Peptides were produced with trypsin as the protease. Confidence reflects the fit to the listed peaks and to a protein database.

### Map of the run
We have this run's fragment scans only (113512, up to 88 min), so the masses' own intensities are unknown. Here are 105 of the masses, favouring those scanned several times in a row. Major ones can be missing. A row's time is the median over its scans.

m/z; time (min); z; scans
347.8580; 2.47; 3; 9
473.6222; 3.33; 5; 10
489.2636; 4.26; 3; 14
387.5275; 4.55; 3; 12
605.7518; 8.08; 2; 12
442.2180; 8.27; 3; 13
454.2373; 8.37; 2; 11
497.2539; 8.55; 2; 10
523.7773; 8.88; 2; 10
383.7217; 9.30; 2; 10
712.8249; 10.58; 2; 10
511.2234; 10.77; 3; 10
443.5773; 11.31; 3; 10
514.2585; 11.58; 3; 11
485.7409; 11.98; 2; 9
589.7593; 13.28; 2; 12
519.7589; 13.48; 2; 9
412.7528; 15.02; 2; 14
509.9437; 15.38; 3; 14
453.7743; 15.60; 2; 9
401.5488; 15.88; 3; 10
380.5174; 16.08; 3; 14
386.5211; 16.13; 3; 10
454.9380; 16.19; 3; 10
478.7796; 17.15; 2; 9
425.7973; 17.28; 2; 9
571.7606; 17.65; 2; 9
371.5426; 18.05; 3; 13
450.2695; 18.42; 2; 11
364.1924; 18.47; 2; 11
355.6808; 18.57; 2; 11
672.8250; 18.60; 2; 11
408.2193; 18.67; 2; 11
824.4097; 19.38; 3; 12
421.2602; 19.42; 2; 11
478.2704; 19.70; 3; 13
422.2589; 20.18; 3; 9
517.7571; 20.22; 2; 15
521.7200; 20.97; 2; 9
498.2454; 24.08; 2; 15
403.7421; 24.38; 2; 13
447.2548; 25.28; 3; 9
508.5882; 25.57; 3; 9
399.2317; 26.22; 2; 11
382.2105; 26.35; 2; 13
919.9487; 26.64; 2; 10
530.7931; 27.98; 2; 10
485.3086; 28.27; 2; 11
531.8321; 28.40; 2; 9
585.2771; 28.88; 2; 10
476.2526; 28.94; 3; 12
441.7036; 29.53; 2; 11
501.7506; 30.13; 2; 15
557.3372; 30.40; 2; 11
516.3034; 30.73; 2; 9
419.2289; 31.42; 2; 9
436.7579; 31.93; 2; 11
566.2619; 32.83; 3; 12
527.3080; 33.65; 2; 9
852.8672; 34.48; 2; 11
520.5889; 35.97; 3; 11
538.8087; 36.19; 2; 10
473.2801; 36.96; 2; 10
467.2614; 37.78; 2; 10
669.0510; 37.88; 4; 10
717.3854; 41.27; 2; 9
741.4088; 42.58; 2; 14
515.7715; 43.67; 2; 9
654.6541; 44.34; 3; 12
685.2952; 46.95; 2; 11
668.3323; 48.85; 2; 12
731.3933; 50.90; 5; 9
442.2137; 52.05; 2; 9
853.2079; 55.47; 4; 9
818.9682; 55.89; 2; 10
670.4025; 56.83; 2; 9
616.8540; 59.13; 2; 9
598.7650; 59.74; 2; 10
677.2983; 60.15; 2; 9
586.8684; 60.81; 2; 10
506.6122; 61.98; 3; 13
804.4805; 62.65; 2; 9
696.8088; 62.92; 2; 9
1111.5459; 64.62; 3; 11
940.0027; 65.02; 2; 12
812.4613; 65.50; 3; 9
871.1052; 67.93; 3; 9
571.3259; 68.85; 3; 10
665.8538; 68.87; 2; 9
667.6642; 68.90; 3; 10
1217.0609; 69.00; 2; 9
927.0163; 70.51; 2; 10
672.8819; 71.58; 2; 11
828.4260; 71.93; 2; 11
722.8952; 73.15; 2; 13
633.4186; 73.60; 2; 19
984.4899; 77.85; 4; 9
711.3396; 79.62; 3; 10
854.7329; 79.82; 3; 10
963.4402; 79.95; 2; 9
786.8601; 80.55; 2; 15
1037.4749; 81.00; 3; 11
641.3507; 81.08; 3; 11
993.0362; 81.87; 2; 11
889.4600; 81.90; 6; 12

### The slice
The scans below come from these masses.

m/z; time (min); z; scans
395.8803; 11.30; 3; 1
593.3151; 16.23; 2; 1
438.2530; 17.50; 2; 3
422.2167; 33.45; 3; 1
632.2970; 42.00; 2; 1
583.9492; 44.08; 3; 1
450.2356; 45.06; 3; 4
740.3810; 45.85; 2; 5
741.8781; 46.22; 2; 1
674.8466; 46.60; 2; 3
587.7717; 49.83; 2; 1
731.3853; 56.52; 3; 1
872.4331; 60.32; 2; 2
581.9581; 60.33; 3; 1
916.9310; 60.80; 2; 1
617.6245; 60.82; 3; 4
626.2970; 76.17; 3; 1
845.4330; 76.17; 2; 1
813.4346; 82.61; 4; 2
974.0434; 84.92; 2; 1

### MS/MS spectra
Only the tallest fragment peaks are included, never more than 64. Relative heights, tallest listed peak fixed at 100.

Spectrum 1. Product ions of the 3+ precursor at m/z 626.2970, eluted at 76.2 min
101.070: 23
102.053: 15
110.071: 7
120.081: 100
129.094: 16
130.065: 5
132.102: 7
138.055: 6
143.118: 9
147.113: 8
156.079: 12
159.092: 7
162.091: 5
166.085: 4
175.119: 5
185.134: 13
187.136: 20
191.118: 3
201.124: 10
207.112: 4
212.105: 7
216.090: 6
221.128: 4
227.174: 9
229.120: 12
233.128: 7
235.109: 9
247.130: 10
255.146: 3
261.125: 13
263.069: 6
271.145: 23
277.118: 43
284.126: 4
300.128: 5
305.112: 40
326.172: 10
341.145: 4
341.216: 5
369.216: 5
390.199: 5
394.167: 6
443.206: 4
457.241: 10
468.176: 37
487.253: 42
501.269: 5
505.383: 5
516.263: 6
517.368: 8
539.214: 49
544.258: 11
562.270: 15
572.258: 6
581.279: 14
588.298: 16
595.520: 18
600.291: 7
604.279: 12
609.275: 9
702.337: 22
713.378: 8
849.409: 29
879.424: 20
Ion assignments: y1 +K 147.113, y3 +NE 390.199, y4 +P 487.253, y5 +T 588.298, y6 +N 702.337, y7 +F 849.409, b2 +(+26)-DY 305.112, b3 +Y 468.176, b4 +A 539.214, a2 277.118, internal YA-CO 207.112, internal PN 212.105, internal YA 235.109, internal PNE 341.145, imm(Q) 101.070, imm(F) 120.081
Sequences that fit: {"(+26)-DYYALQTFFNTPNEK": "90%"}

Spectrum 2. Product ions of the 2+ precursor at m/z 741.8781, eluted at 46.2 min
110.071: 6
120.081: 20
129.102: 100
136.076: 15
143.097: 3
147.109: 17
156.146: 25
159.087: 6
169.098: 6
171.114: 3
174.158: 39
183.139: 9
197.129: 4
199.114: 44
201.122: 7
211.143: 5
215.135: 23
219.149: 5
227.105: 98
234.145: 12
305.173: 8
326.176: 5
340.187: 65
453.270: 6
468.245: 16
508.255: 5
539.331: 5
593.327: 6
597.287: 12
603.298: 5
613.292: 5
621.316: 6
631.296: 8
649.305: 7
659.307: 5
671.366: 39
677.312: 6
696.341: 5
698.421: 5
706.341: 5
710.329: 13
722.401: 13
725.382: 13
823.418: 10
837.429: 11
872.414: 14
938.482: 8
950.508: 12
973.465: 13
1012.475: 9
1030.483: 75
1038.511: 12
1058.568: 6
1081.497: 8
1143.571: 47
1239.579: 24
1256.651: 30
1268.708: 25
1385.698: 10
Ion assignments: y2 +SK 234.145, y4 +YA 468.245, y5 +E 597.287, y7 +FQ 872.414, y8 +T 973.465, y9 +G 1030.483, y10 +L 1143.571, y11 +L 1256.651, y12 +E 1385.698, b2 +PE 227.105, b3 +L 340.187, b4 +L 453.270, y1-H2O 129.102, y9-H2O 1012.475, b6-H2O 593.327, internal LG 171.114, imm(F) 120.081, imm(Y) 136.076
Sequences that fit: {"PELLGTFQEYASK": "99%"}

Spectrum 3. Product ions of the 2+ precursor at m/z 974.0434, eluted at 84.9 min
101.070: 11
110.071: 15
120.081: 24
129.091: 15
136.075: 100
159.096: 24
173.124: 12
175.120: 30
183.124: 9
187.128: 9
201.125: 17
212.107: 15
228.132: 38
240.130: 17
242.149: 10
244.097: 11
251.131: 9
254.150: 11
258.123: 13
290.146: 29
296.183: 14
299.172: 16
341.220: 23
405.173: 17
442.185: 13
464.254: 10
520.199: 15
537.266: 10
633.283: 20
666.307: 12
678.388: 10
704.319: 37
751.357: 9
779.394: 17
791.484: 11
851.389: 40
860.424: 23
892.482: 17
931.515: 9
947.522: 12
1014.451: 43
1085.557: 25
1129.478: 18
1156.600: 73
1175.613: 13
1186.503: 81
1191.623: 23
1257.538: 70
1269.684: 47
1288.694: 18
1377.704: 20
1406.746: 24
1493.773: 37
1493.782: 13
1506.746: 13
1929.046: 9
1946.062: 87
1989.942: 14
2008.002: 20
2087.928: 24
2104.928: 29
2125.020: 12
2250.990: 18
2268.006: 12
Ion assignments: y1 +R 175.120, y9 1085.557, y10 +A 1156.600, y11 +L 1269.684, y12 +H 1406.746, y13 +S 1493.773, b2 +LN 228.132, b3 +L 341.220, b6 +LSH 678.388, b7 +L 791.484, imm(H) 110.071, imm(F) 120.081, imm(Y) 136.075
Sequences that fit: {"LNLLSHLADSFIYVVSR": "99%"}

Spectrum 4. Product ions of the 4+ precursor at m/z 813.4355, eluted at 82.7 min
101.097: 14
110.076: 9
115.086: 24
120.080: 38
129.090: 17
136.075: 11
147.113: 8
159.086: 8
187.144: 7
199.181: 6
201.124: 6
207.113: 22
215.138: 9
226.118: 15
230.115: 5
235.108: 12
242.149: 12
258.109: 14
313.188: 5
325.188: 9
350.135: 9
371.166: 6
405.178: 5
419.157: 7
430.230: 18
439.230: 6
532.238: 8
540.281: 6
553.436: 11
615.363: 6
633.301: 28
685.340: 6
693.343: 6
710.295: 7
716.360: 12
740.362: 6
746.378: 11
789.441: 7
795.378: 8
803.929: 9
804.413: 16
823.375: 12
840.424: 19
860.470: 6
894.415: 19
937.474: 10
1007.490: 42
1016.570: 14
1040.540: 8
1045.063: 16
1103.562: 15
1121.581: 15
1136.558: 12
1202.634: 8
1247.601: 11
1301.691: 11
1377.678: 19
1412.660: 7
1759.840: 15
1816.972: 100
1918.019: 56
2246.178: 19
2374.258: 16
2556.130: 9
Ion assignments: y1 +K 147.113, y4 +PAD 430.230, y7 +ATN 716.360, y10 +HHI 1103.562, y11 +V 1202.634, y14++ +YQL 803.929, y15++ +L 860.470, y16 +P 1816.972, y17 +T 1918.019, y21 2246.178, y23 +GA 2374.258, b2 +SF 235.108, b3 +D 350.135, b4-H2O 419.157, b5-H2O 532.238, b7-H2O 746.378, a2 207.113, internal IT-CO 187.144, internal SI 201.124, internal IT 215.138, internal AGT 230.115, internal QL 242.149, imm(F) 120.080, imm(Y) 136.075
Sequences that fit: {"SFDSITLLGAGTGITPLYQLVHHIATNPADK": "90%"}

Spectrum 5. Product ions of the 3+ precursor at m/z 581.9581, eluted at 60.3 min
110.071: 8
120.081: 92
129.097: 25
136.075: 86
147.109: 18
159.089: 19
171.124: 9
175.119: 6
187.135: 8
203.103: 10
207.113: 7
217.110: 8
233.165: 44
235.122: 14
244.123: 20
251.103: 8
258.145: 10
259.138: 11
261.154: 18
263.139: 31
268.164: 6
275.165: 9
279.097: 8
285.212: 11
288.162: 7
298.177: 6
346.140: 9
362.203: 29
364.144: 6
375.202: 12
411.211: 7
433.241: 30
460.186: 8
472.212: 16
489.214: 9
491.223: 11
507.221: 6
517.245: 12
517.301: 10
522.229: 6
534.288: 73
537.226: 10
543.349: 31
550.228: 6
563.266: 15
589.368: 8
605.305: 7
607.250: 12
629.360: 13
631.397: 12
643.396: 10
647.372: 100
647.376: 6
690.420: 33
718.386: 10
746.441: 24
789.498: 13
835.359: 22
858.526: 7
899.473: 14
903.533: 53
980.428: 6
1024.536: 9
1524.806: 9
Ion assignments: y3 +SQK 362.203, y4 +A 433.241, y5 +T 534.288, y6 +L 647.372, y7 +V 746.441, y9 +DY 1024.536, b4 550.228, b5 +G 607.250, b7 +ID 835.359, y2-NH3 258.145, y6-H2O 629.360, b3-H2O 346.140, a2 207.113, internal DY-CO 251.103, internal YV 263.139, internal DY 279.097, internal SEWG 460.186, imm(F) 120.081, imm(Y) 136.075, imm(W) 159.089
Sequences that fit: {"FSEWGIDYVLTASQK": "99%"}
Likely interfering peptide: FLNVFPSLVK/2 at m/z 582.35, with b3 375.202, y5 543.349, y6 690.420, y8 903.533

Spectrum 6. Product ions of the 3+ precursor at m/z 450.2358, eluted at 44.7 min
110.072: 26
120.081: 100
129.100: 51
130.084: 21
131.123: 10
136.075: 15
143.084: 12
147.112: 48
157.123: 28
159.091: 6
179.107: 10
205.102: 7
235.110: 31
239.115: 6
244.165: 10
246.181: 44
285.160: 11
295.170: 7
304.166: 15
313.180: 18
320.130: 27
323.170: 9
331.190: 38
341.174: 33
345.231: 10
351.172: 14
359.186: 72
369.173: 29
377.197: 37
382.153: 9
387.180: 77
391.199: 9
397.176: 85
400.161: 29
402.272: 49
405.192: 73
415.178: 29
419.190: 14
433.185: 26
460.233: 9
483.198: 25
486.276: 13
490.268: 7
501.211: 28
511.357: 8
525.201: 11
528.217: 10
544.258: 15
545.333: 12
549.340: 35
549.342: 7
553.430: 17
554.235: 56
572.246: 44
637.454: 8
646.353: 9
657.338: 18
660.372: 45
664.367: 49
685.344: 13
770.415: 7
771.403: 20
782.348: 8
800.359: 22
Ion assignments: y1 +K 147.112, y2 +V 246.181, y4 +GV 402.272, y5 +F 549.340, y6 +D 664.367, b3 +DFH 400.161, b4 +T 501.211, b5 +A 572.246, b7 +ID 800.359, y6-H2O 646.353, b3-H2O 382.153, b4-H2O 483.198, b5-H2O 554.235, b7-H2O 782.348, a2 235.110, internal FGV 304.166, internal DFGV 419.190, imm(H) 110.072, imm(F) 120.081
Sequences that fit: {"DFHTAIDFGVVK": "99%"}

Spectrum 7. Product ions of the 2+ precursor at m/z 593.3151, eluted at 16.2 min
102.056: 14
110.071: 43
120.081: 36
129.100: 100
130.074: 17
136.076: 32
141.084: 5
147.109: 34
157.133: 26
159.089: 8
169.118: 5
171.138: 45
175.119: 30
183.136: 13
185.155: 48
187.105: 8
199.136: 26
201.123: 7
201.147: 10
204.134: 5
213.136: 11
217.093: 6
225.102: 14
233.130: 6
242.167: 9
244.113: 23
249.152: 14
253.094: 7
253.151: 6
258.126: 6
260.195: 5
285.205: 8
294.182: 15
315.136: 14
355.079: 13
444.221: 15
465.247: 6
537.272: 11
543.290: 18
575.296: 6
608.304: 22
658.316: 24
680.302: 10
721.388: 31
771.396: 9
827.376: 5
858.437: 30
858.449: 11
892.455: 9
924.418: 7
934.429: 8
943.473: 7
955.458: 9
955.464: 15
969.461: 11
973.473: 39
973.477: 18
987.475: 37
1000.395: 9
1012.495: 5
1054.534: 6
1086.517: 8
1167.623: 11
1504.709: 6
Ion assignments: y2 +FK 294.182, y4 +NE 537.272, y5 +A 608.304, y6 +L 721.388, y7 +H 858.449, y8 +N(deam) 973.473, b4 465.247, b8 892.455, y8-H2O 955.464, y9-H2O 1054.534, imm(E) 102.056, imm(H) 110.071, imm(F) 120.081
Sequences that fit: {"LVN(deam)HLANEFK": "99%"}

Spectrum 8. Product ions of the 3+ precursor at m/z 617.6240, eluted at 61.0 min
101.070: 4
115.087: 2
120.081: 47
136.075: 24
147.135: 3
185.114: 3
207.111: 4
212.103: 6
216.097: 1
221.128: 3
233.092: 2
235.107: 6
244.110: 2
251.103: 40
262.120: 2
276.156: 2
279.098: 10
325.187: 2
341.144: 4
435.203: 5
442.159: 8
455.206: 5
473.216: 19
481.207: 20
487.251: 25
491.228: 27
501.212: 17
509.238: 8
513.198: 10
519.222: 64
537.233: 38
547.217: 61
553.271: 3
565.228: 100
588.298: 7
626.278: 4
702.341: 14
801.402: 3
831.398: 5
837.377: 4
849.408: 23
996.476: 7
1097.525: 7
Compared with scan 1, this peptide measures about 26.02 Da lighter. The peaks in common include scan 1's y4, y5, y6 and y7. Shifted by that mass: scan 1's b2 to 279.098, b3 to 442.159, b4 to 513.198.
Ion assignments: y2 +EK 276.156, y4 +PN 487.251, y5 +T 588.298, y6 +N 702.341, y7 +F 849.408, y8 +F 996.476, y9 +T 1097.525, b2 +DY 279.098, b3 +Y 442.159, b4 +A 513.198, b5 +L 626.278, y7-H2O 831.398, b7-H2O 837.377, a2 251.103, internal PNE 341.144, imm(Q) 101.070, imm(F) 120.081, imm(Y) 136.075
Sequences that fit: {"DYYALQTFFNTPNEK": "99%"}

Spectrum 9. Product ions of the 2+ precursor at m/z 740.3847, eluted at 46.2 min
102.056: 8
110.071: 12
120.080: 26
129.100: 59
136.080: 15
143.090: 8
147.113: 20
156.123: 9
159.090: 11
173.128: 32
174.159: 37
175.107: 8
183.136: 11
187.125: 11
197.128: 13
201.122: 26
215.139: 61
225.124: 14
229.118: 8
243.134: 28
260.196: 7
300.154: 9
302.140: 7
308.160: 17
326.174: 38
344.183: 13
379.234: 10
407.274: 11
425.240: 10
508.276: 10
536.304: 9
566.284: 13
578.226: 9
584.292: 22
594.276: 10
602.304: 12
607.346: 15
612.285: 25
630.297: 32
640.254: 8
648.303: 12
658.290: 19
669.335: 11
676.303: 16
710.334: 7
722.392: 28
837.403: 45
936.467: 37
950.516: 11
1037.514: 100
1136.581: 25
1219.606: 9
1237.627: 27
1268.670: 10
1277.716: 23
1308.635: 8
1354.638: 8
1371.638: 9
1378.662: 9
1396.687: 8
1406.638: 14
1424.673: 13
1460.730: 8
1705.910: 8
Ion assignments: y1 +K 147.113, y2 +I 260.196, y4 +EF 536.304, y5 +A 607.346, y7 +DD 837.403, y8 +V 936.467, y9 +T 1037.514, y10 +V 1136.581, y11 +T 1237.627, b2 +EL 243.134, b3 +T 344.183, y11-H2O 1219.606, b2-H2O 225.124, b3-H2O 326.174, b4-H2O 425.240, a1 102.056, a2 215.139, internal TV-CO 173.128, internal TV 201.122, imm(F) 120.080
Sequences that fit: {"ELTVTVDDAEFIK": "99%"}

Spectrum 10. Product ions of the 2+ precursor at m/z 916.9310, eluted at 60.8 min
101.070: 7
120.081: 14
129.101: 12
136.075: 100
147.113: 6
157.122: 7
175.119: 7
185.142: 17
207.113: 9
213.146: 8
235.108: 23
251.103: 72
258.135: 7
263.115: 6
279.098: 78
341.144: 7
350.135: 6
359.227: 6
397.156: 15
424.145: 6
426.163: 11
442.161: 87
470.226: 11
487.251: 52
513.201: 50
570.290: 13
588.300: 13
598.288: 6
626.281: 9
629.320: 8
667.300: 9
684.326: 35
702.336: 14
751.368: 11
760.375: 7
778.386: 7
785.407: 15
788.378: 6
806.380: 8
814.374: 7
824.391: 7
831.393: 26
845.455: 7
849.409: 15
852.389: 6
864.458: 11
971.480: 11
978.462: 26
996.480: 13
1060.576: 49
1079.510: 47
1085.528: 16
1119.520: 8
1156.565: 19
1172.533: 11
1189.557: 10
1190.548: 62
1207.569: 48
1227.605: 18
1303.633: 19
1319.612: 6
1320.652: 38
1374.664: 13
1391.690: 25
Ion assignments: none
Sequences that fit: not identified

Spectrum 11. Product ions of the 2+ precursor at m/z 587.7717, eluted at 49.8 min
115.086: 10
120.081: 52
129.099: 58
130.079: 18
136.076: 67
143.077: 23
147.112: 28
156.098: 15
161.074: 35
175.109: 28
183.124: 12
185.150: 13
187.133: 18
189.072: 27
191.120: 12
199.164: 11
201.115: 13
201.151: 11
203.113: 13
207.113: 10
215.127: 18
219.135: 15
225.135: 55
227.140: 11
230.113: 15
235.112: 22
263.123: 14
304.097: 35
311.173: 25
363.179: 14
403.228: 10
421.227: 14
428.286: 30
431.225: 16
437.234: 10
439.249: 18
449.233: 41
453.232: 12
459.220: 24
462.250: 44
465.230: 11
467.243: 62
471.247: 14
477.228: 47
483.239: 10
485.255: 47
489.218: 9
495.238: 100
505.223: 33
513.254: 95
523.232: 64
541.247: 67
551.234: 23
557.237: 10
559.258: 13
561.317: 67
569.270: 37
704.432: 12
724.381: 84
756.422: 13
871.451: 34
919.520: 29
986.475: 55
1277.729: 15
Ion assignments: y3 +MGR 363.179, y4 +V 462.250, y5 +V 561.317, y6 +Y 724.381, y7 +F 871.451, y8 +D 986.475, y9++ +M 559.258, b2 +GM 189.072, b3 +D 304.097, a2 161.074, imm(F) 120.081, imm(Y) 136.076
Sequences that fit: {"GMDFYVVMGR": "99%"}

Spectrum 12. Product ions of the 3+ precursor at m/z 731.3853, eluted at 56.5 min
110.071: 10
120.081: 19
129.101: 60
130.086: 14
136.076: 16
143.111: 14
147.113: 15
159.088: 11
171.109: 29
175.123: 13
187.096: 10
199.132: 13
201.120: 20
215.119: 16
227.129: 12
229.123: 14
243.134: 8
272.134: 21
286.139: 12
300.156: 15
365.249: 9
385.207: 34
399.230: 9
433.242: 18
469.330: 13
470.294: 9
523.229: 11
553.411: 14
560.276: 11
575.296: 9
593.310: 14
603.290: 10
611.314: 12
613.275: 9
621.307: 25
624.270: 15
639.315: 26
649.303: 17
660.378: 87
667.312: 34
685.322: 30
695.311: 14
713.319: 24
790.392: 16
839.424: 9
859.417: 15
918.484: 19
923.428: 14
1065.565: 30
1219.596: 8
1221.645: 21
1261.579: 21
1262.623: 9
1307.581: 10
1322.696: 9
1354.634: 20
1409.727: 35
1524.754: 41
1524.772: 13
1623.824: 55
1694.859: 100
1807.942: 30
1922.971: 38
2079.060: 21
Ion assignments: y1 +K 147.113, y4 +SAQ 433.242, y7 +ELD 790.392, y8 +K 918.484, y9 +F 1065.565, y11 +GV 1221.645, y12 +T 1322.696, y13 +S 1409.727, y14 +D 1524.754, y15 +V 1623.824, y16 +A 1694.859, y17 +I 1807.942, y18 +D 1922.971, y20 +GV 2079.060, b4 385.207, y1-H2O 129.101, y1-NH3 130.086, y16-NH3++ 839.424, internal AVD 286.139, internal DIA 300.156, imm(F) 120.081
Sequences that fit: {"LGVDIAVDSTGVFKELDSAQK": "99%"}

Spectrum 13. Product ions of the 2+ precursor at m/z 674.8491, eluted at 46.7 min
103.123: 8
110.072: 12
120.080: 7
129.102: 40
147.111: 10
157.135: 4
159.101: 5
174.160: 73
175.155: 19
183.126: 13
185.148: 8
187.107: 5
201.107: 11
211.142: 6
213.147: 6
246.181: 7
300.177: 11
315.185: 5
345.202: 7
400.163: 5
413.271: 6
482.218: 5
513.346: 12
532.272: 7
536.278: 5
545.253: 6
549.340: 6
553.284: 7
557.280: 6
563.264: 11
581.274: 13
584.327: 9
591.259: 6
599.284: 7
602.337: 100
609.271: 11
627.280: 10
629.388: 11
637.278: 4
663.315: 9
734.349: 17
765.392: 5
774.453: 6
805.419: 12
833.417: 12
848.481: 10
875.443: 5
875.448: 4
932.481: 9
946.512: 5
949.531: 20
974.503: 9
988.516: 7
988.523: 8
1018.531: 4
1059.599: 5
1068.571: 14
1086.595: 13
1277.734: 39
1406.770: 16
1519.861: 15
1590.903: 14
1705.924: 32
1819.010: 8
The same neutral mass as scan 6, at another charge, but 2 min later. The peaks in common include that scan's b3, y1, y2 and y5.
Ion assignments: y1 +K 147.111, y2 +V 246.181, y5 +FGV 549.340, y8 +AID 848.481, y9 +T 949.531, y10 +H 1086.595, b3 +DFH 400.163, y1-H2O 129.102, y10-H2O 1068.571, imm(H) 110.072, imm(F) 120.080
Sequences that fit: {"DFHTAIDFGVVK": "90%"}

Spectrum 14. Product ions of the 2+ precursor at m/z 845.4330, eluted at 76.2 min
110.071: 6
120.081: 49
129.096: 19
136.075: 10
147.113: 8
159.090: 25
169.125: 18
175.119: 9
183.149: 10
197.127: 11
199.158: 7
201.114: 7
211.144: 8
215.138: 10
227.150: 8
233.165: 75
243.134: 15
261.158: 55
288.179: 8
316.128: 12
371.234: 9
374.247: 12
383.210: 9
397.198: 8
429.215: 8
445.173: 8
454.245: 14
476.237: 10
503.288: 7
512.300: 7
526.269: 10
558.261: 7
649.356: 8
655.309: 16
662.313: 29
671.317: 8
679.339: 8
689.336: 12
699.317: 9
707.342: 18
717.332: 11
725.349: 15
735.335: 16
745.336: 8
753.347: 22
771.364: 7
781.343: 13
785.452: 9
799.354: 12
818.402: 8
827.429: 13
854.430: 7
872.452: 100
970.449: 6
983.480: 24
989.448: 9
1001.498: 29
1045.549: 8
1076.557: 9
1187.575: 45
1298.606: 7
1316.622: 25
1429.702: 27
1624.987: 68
Ion assignments: y1 +K 147.113, y4 +EEA 476.237, y5 +W 662.313, y7 +PI 872.452, y8 +E 1001.498, y9 +W 1187.575, y10 +E 1316.622, y11 +L 1429.702, b2 +FI 261.158, b3 +L 374.247, b4 +E 503.288, b6 +WE 818.402, y7-H2O 854.430, y8-H2O 983.480, y10-H2O 1298.606, a2 233.165, internal PI-CO 183.149, internal PI 211.144, internal LE-CO 215.138, internal LE 243.134, internal EW 316.128, internal LEW 429.215, internal EWE 445.173, internal WEPI 526.269, internal PIWEE 655.309, imm(F) 120.081, imm(W) 159.090
Sequences that fit: {"FILEWEPIWEEAK": "99%"}

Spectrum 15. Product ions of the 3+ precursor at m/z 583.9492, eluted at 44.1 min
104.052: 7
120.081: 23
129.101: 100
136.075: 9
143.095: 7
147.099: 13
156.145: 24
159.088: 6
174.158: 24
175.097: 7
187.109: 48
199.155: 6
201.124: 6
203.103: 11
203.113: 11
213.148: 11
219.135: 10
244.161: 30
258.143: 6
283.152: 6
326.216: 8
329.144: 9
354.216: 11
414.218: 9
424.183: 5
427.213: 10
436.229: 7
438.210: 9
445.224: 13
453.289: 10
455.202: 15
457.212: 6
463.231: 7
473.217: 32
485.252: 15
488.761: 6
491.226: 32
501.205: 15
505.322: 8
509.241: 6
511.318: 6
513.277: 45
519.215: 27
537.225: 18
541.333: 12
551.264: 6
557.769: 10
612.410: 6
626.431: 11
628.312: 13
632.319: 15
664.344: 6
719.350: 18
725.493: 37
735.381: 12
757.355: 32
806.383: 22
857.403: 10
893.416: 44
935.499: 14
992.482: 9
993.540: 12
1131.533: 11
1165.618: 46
Ion assignments: y3 +FYR 485.252, y4 +F 632.319, y5 +S 719.350, y6 +S 806.383, y7 +S 893.416, y8 +V 992.482, b6 628.312, b7 +E 757.355, y7-H2O++ 438.210, b9-H2O++ 463.231, internal PVME 457.212, imm(M) 104.052, imm(F) 120.081, imm(Y) 136.075
Sequences that fit: {"DGKPVMEVSSSFFYR at M+1": "99%"}

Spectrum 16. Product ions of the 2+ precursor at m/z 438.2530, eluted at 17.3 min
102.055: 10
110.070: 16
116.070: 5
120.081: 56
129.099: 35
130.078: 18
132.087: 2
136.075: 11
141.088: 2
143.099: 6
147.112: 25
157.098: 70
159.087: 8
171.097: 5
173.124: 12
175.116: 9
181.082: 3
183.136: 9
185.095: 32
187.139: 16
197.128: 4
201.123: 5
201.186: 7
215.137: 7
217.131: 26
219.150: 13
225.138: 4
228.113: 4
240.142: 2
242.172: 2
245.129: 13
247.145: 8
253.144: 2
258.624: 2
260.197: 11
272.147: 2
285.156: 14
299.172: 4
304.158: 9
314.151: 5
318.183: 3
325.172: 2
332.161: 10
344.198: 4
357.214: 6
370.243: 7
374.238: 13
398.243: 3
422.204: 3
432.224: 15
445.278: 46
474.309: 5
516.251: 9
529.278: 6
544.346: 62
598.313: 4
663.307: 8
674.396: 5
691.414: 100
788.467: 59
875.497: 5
Ion assignments: y1 +K 147.112, y2 +I 260.197, y3 +N 374.238, y4 +A 445.278, y5 +V 544.346, y6 +F 691.414, y7 +P 788.467, b3 +SPF 332.161, y3-NH3 357.214, b3-H2O 314.151, a2 157.098, precursor 875.497, internal FV-CO 219.150, internal PF 245.129, internal FV 247.145, internal VAN 285.156, internal ANI 299.172, internal FVA 318.183, internal PFV 344.198, internal VANI 398.243, internal FVAN 432.224, internal PFVAN 529.278, imm(F) 120.081
Sequences that fit: {"SPFVANIK": "99%"}

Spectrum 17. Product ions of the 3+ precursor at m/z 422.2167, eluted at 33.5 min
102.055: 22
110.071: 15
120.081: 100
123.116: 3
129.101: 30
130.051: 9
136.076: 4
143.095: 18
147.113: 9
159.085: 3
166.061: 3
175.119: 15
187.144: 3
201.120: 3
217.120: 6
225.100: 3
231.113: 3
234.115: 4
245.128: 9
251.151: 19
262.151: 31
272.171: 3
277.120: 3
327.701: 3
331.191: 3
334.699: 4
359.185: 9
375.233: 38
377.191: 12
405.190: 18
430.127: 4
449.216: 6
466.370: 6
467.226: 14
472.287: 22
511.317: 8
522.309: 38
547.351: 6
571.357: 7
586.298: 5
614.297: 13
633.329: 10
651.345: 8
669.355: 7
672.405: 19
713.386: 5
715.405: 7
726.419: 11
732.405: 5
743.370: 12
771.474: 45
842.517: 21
Ion assignments: y1 +R 175.119, y2 +S 262.151, y3 +L 375.233, y4 +F 522.309, y5 +E 651.345, b2 +LH 251.151, b4 +SE 467.226, b4++ 234.115, b5 +F 614.297, y2-NH3 245.128, y5-H2O 633.329, b4-H2O 449.216, a5 586.298, internal HS 225.100, internal EF 277.120, imm(E) 102.055, imm(H) 110.071, imm(F) 120.081
Sequences that fit: {"LHSEFEFLSR": "99%"}

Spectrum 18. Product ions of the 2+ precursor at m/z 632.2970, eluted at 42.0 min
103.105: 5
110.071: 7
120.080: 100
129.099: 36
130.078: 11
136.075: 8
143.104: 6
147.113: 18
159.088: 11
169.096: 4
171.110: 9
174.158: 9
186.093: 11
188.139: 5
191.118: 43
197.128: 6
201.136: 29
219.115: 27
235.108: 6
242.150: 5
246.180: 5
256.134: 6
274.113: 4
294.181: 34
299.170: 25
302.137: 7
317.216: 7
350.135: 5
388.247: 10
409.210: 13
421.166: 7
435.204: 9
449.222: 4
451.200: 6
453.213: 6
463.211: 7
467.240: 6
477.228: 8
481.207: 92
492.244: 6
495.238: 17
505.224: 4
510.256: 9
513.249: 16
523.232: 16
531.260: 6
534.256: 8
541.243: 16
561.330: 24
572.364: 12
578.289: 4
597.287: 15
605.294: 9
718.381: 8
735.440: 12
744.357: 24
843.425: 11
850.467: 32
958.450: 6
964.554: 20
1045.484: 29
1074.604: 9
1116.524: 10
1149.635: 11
Ion assignments: y1 +K 147.113, y2 +F 294.181, y3 +N(deam) 409.210, y4 +T 510.256, y5 +S 597.287, y6 +F 744.357, y7 +V 843.425, y8 +D 958.450, y9 +S 1045.484, y10 +A 1116.524, b2 +FA 219.115, b4 +SD 421.166, y4-H2O 492.244, a2 191.118, internal SDV 302.137, imm(F) 120.080
Sequences that fit: {"FASDVFSTN(deam)FK": "99%"}

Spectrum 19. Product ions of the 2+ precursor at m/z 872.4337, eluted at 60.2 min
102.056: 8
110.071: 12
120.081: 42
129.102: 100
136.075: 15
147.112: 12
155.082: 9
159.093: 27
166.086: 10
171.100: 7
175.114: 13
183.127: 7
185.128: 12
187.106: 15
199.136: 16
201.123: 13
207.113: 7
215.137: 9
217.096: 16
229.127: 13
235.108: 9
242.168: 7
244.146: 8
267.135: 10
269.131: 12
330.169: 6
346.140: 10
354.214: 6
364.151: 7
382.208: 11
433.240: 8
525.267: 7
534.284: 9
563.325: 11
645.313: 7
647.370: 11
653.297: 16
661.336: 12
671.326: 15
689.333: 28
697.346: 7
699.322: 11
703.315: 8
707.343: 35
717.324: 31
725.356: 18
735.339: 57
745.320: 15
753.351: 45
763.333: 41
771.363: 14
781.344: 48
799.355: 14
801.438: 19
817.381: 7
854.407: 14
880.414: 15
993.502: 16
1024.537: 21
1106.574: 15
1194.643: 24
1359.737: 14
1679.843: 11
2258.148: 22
Same neutral mass as scan 5, at another charge and at about the same time. Shared peaks include that scan's y4, y5, y6 and y9.
Ion assignments: y1 +K 147.112, y4 +ASQ 433.240, y5 +T 534.284, y6 +L 647.370, y9 +DYV 1024.537, y11 +GI 1194.643, b2 +FS 235.108, b3 +E 364.151, y1-H2O 129.102, b2-H2O 217.096, b3-H2O 346.140, a2 207.113, imm(E) 102.056, imm(F) 120.081, imm(Y) 136.075, imm(W) 159.093
Sequences that fit: {"FSEWGIDYVLTASQK": "98%"}

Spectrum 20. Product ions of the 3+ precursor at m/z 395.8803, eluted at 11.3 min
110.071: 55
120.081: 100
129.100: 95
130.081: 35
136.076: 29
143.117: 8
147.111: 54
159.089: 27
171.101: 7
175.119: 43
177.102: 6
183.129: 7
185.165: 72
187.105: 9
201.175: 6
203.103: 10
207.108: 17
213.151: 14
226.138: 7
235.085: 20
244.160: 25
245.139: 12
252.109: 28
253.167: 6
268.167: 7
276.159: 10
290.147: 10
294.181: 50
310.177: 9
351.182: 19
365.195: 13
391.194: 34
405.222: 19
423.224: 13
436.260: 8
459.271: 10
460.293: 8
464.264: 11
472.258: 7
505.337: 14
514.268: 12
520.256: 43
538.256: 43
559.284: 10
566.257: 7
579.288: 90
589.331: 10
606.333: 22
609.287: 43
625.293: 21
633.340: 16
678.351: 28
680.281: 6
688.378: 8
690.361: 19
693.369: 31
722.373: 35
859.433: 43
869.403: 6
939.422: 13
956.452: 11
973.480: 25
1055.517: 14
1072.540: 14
Ion assignments: y1 +K 147.111, y2 +F 294.181, y3 +E 423.224, y4 +N(deam) 538.256, y5 +A 609.287, y6 +L 722.373, y7 +H 859.433, y8 +N 973.480, y9 +V 1072.540, b4 464.264, b9++ 520.256, y8-NH3 956.452, y9-NH3 1055.517, b3-NH3 310.177, a2 185.165, internal NH 252.109, internal NHL 365.195, imm(H) 110.071, imm(F) 120.081
Sequences that fit: {"LVNHLAN(deam)EFK": "99%"}

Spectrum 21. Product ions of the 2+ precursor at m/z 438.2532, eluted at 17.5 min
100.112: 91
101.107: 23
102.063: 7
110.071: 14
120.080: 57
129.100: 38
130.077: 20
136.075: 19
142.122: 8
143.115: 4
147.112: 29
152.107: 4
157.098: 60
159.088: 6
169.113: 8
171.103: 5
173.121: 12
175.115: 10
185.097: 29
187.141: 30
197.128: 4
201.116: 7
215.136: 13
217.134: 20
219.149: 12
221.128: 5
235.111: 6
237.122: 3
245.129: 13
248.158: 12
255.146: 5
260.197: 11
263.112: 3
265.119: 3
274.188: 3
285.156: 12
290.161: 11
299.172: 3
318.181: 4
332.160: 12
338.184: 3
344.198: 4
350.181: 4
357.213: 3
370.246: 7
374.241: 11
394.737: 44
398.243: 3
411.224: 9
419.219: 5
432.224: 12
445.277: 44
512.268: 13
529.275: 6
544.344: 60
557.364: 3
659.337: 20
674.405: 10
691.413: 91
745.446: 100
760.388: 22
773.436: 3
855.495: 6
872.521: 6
Same precursor as scan 16 and at about the same time. The peaks in common include scan 16's b3, y1, y2, y3, y4, y5 and y6.
Ion assignments: y1 +K 147.112, y2 +I 260.197, y3 +N 374.241, y4 +A 445.277, y5 +V 544.344, y6 +F 691.413, y7++ +P 394.737, b3 +SPF 332.160, y3-NH3 357.213, a2 157.098, internal VAN 285.156, internal ANI 299.172, internal FVA 318.181, internal PFV 344.198, internal VANI 398.243, internal FVAN 432.224, internal PFVAN 529.275, imm(K) 101.107, imm(F) 120.080
Sequences that fit: {"SPFVANIK": "99%"}

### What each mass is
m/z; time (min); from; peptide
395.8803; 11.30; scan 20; LVNHLAN(deam)EFK
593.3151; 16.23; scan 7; LVN(deam)HLANEFK
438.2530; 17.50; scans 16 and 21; SPFVANIK
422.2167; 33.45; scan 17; LHSEFEFLSR
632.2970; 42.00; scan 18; FASDVFSTN(deam)FK
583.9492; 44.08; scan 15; DGKPVMEVSSSFFYR at M+1
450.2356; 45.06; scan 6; DFHTAIDFGVVK
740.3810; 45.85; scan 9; ELTVTVDDAEFIK
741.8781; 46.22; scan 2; PELLGTFQEYASK
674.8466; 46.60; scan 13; DFHTAIDFGVVK
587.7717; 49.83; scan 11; GMDFYVVMGR
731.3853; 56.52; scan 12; LGVDIAVDSTGVFKELDSAQK
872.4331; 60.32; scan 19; FSEWGIDYVLTASQK
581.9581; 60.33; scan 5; FSEWGIDYVLTASQK
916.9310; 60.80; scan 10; unknown
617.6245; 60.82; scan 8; DYYALQTFFNTPNEK
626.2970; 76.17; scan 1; (+26)-DYYALQTFFNTPNEK
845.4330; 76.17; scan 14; FILEWEPIWEEAK
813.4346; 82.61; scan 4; SFDSITLLGAGTGITPLYQLVHHIATNPADK
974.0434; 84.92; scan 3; LNLLSHLADSFIYVVSR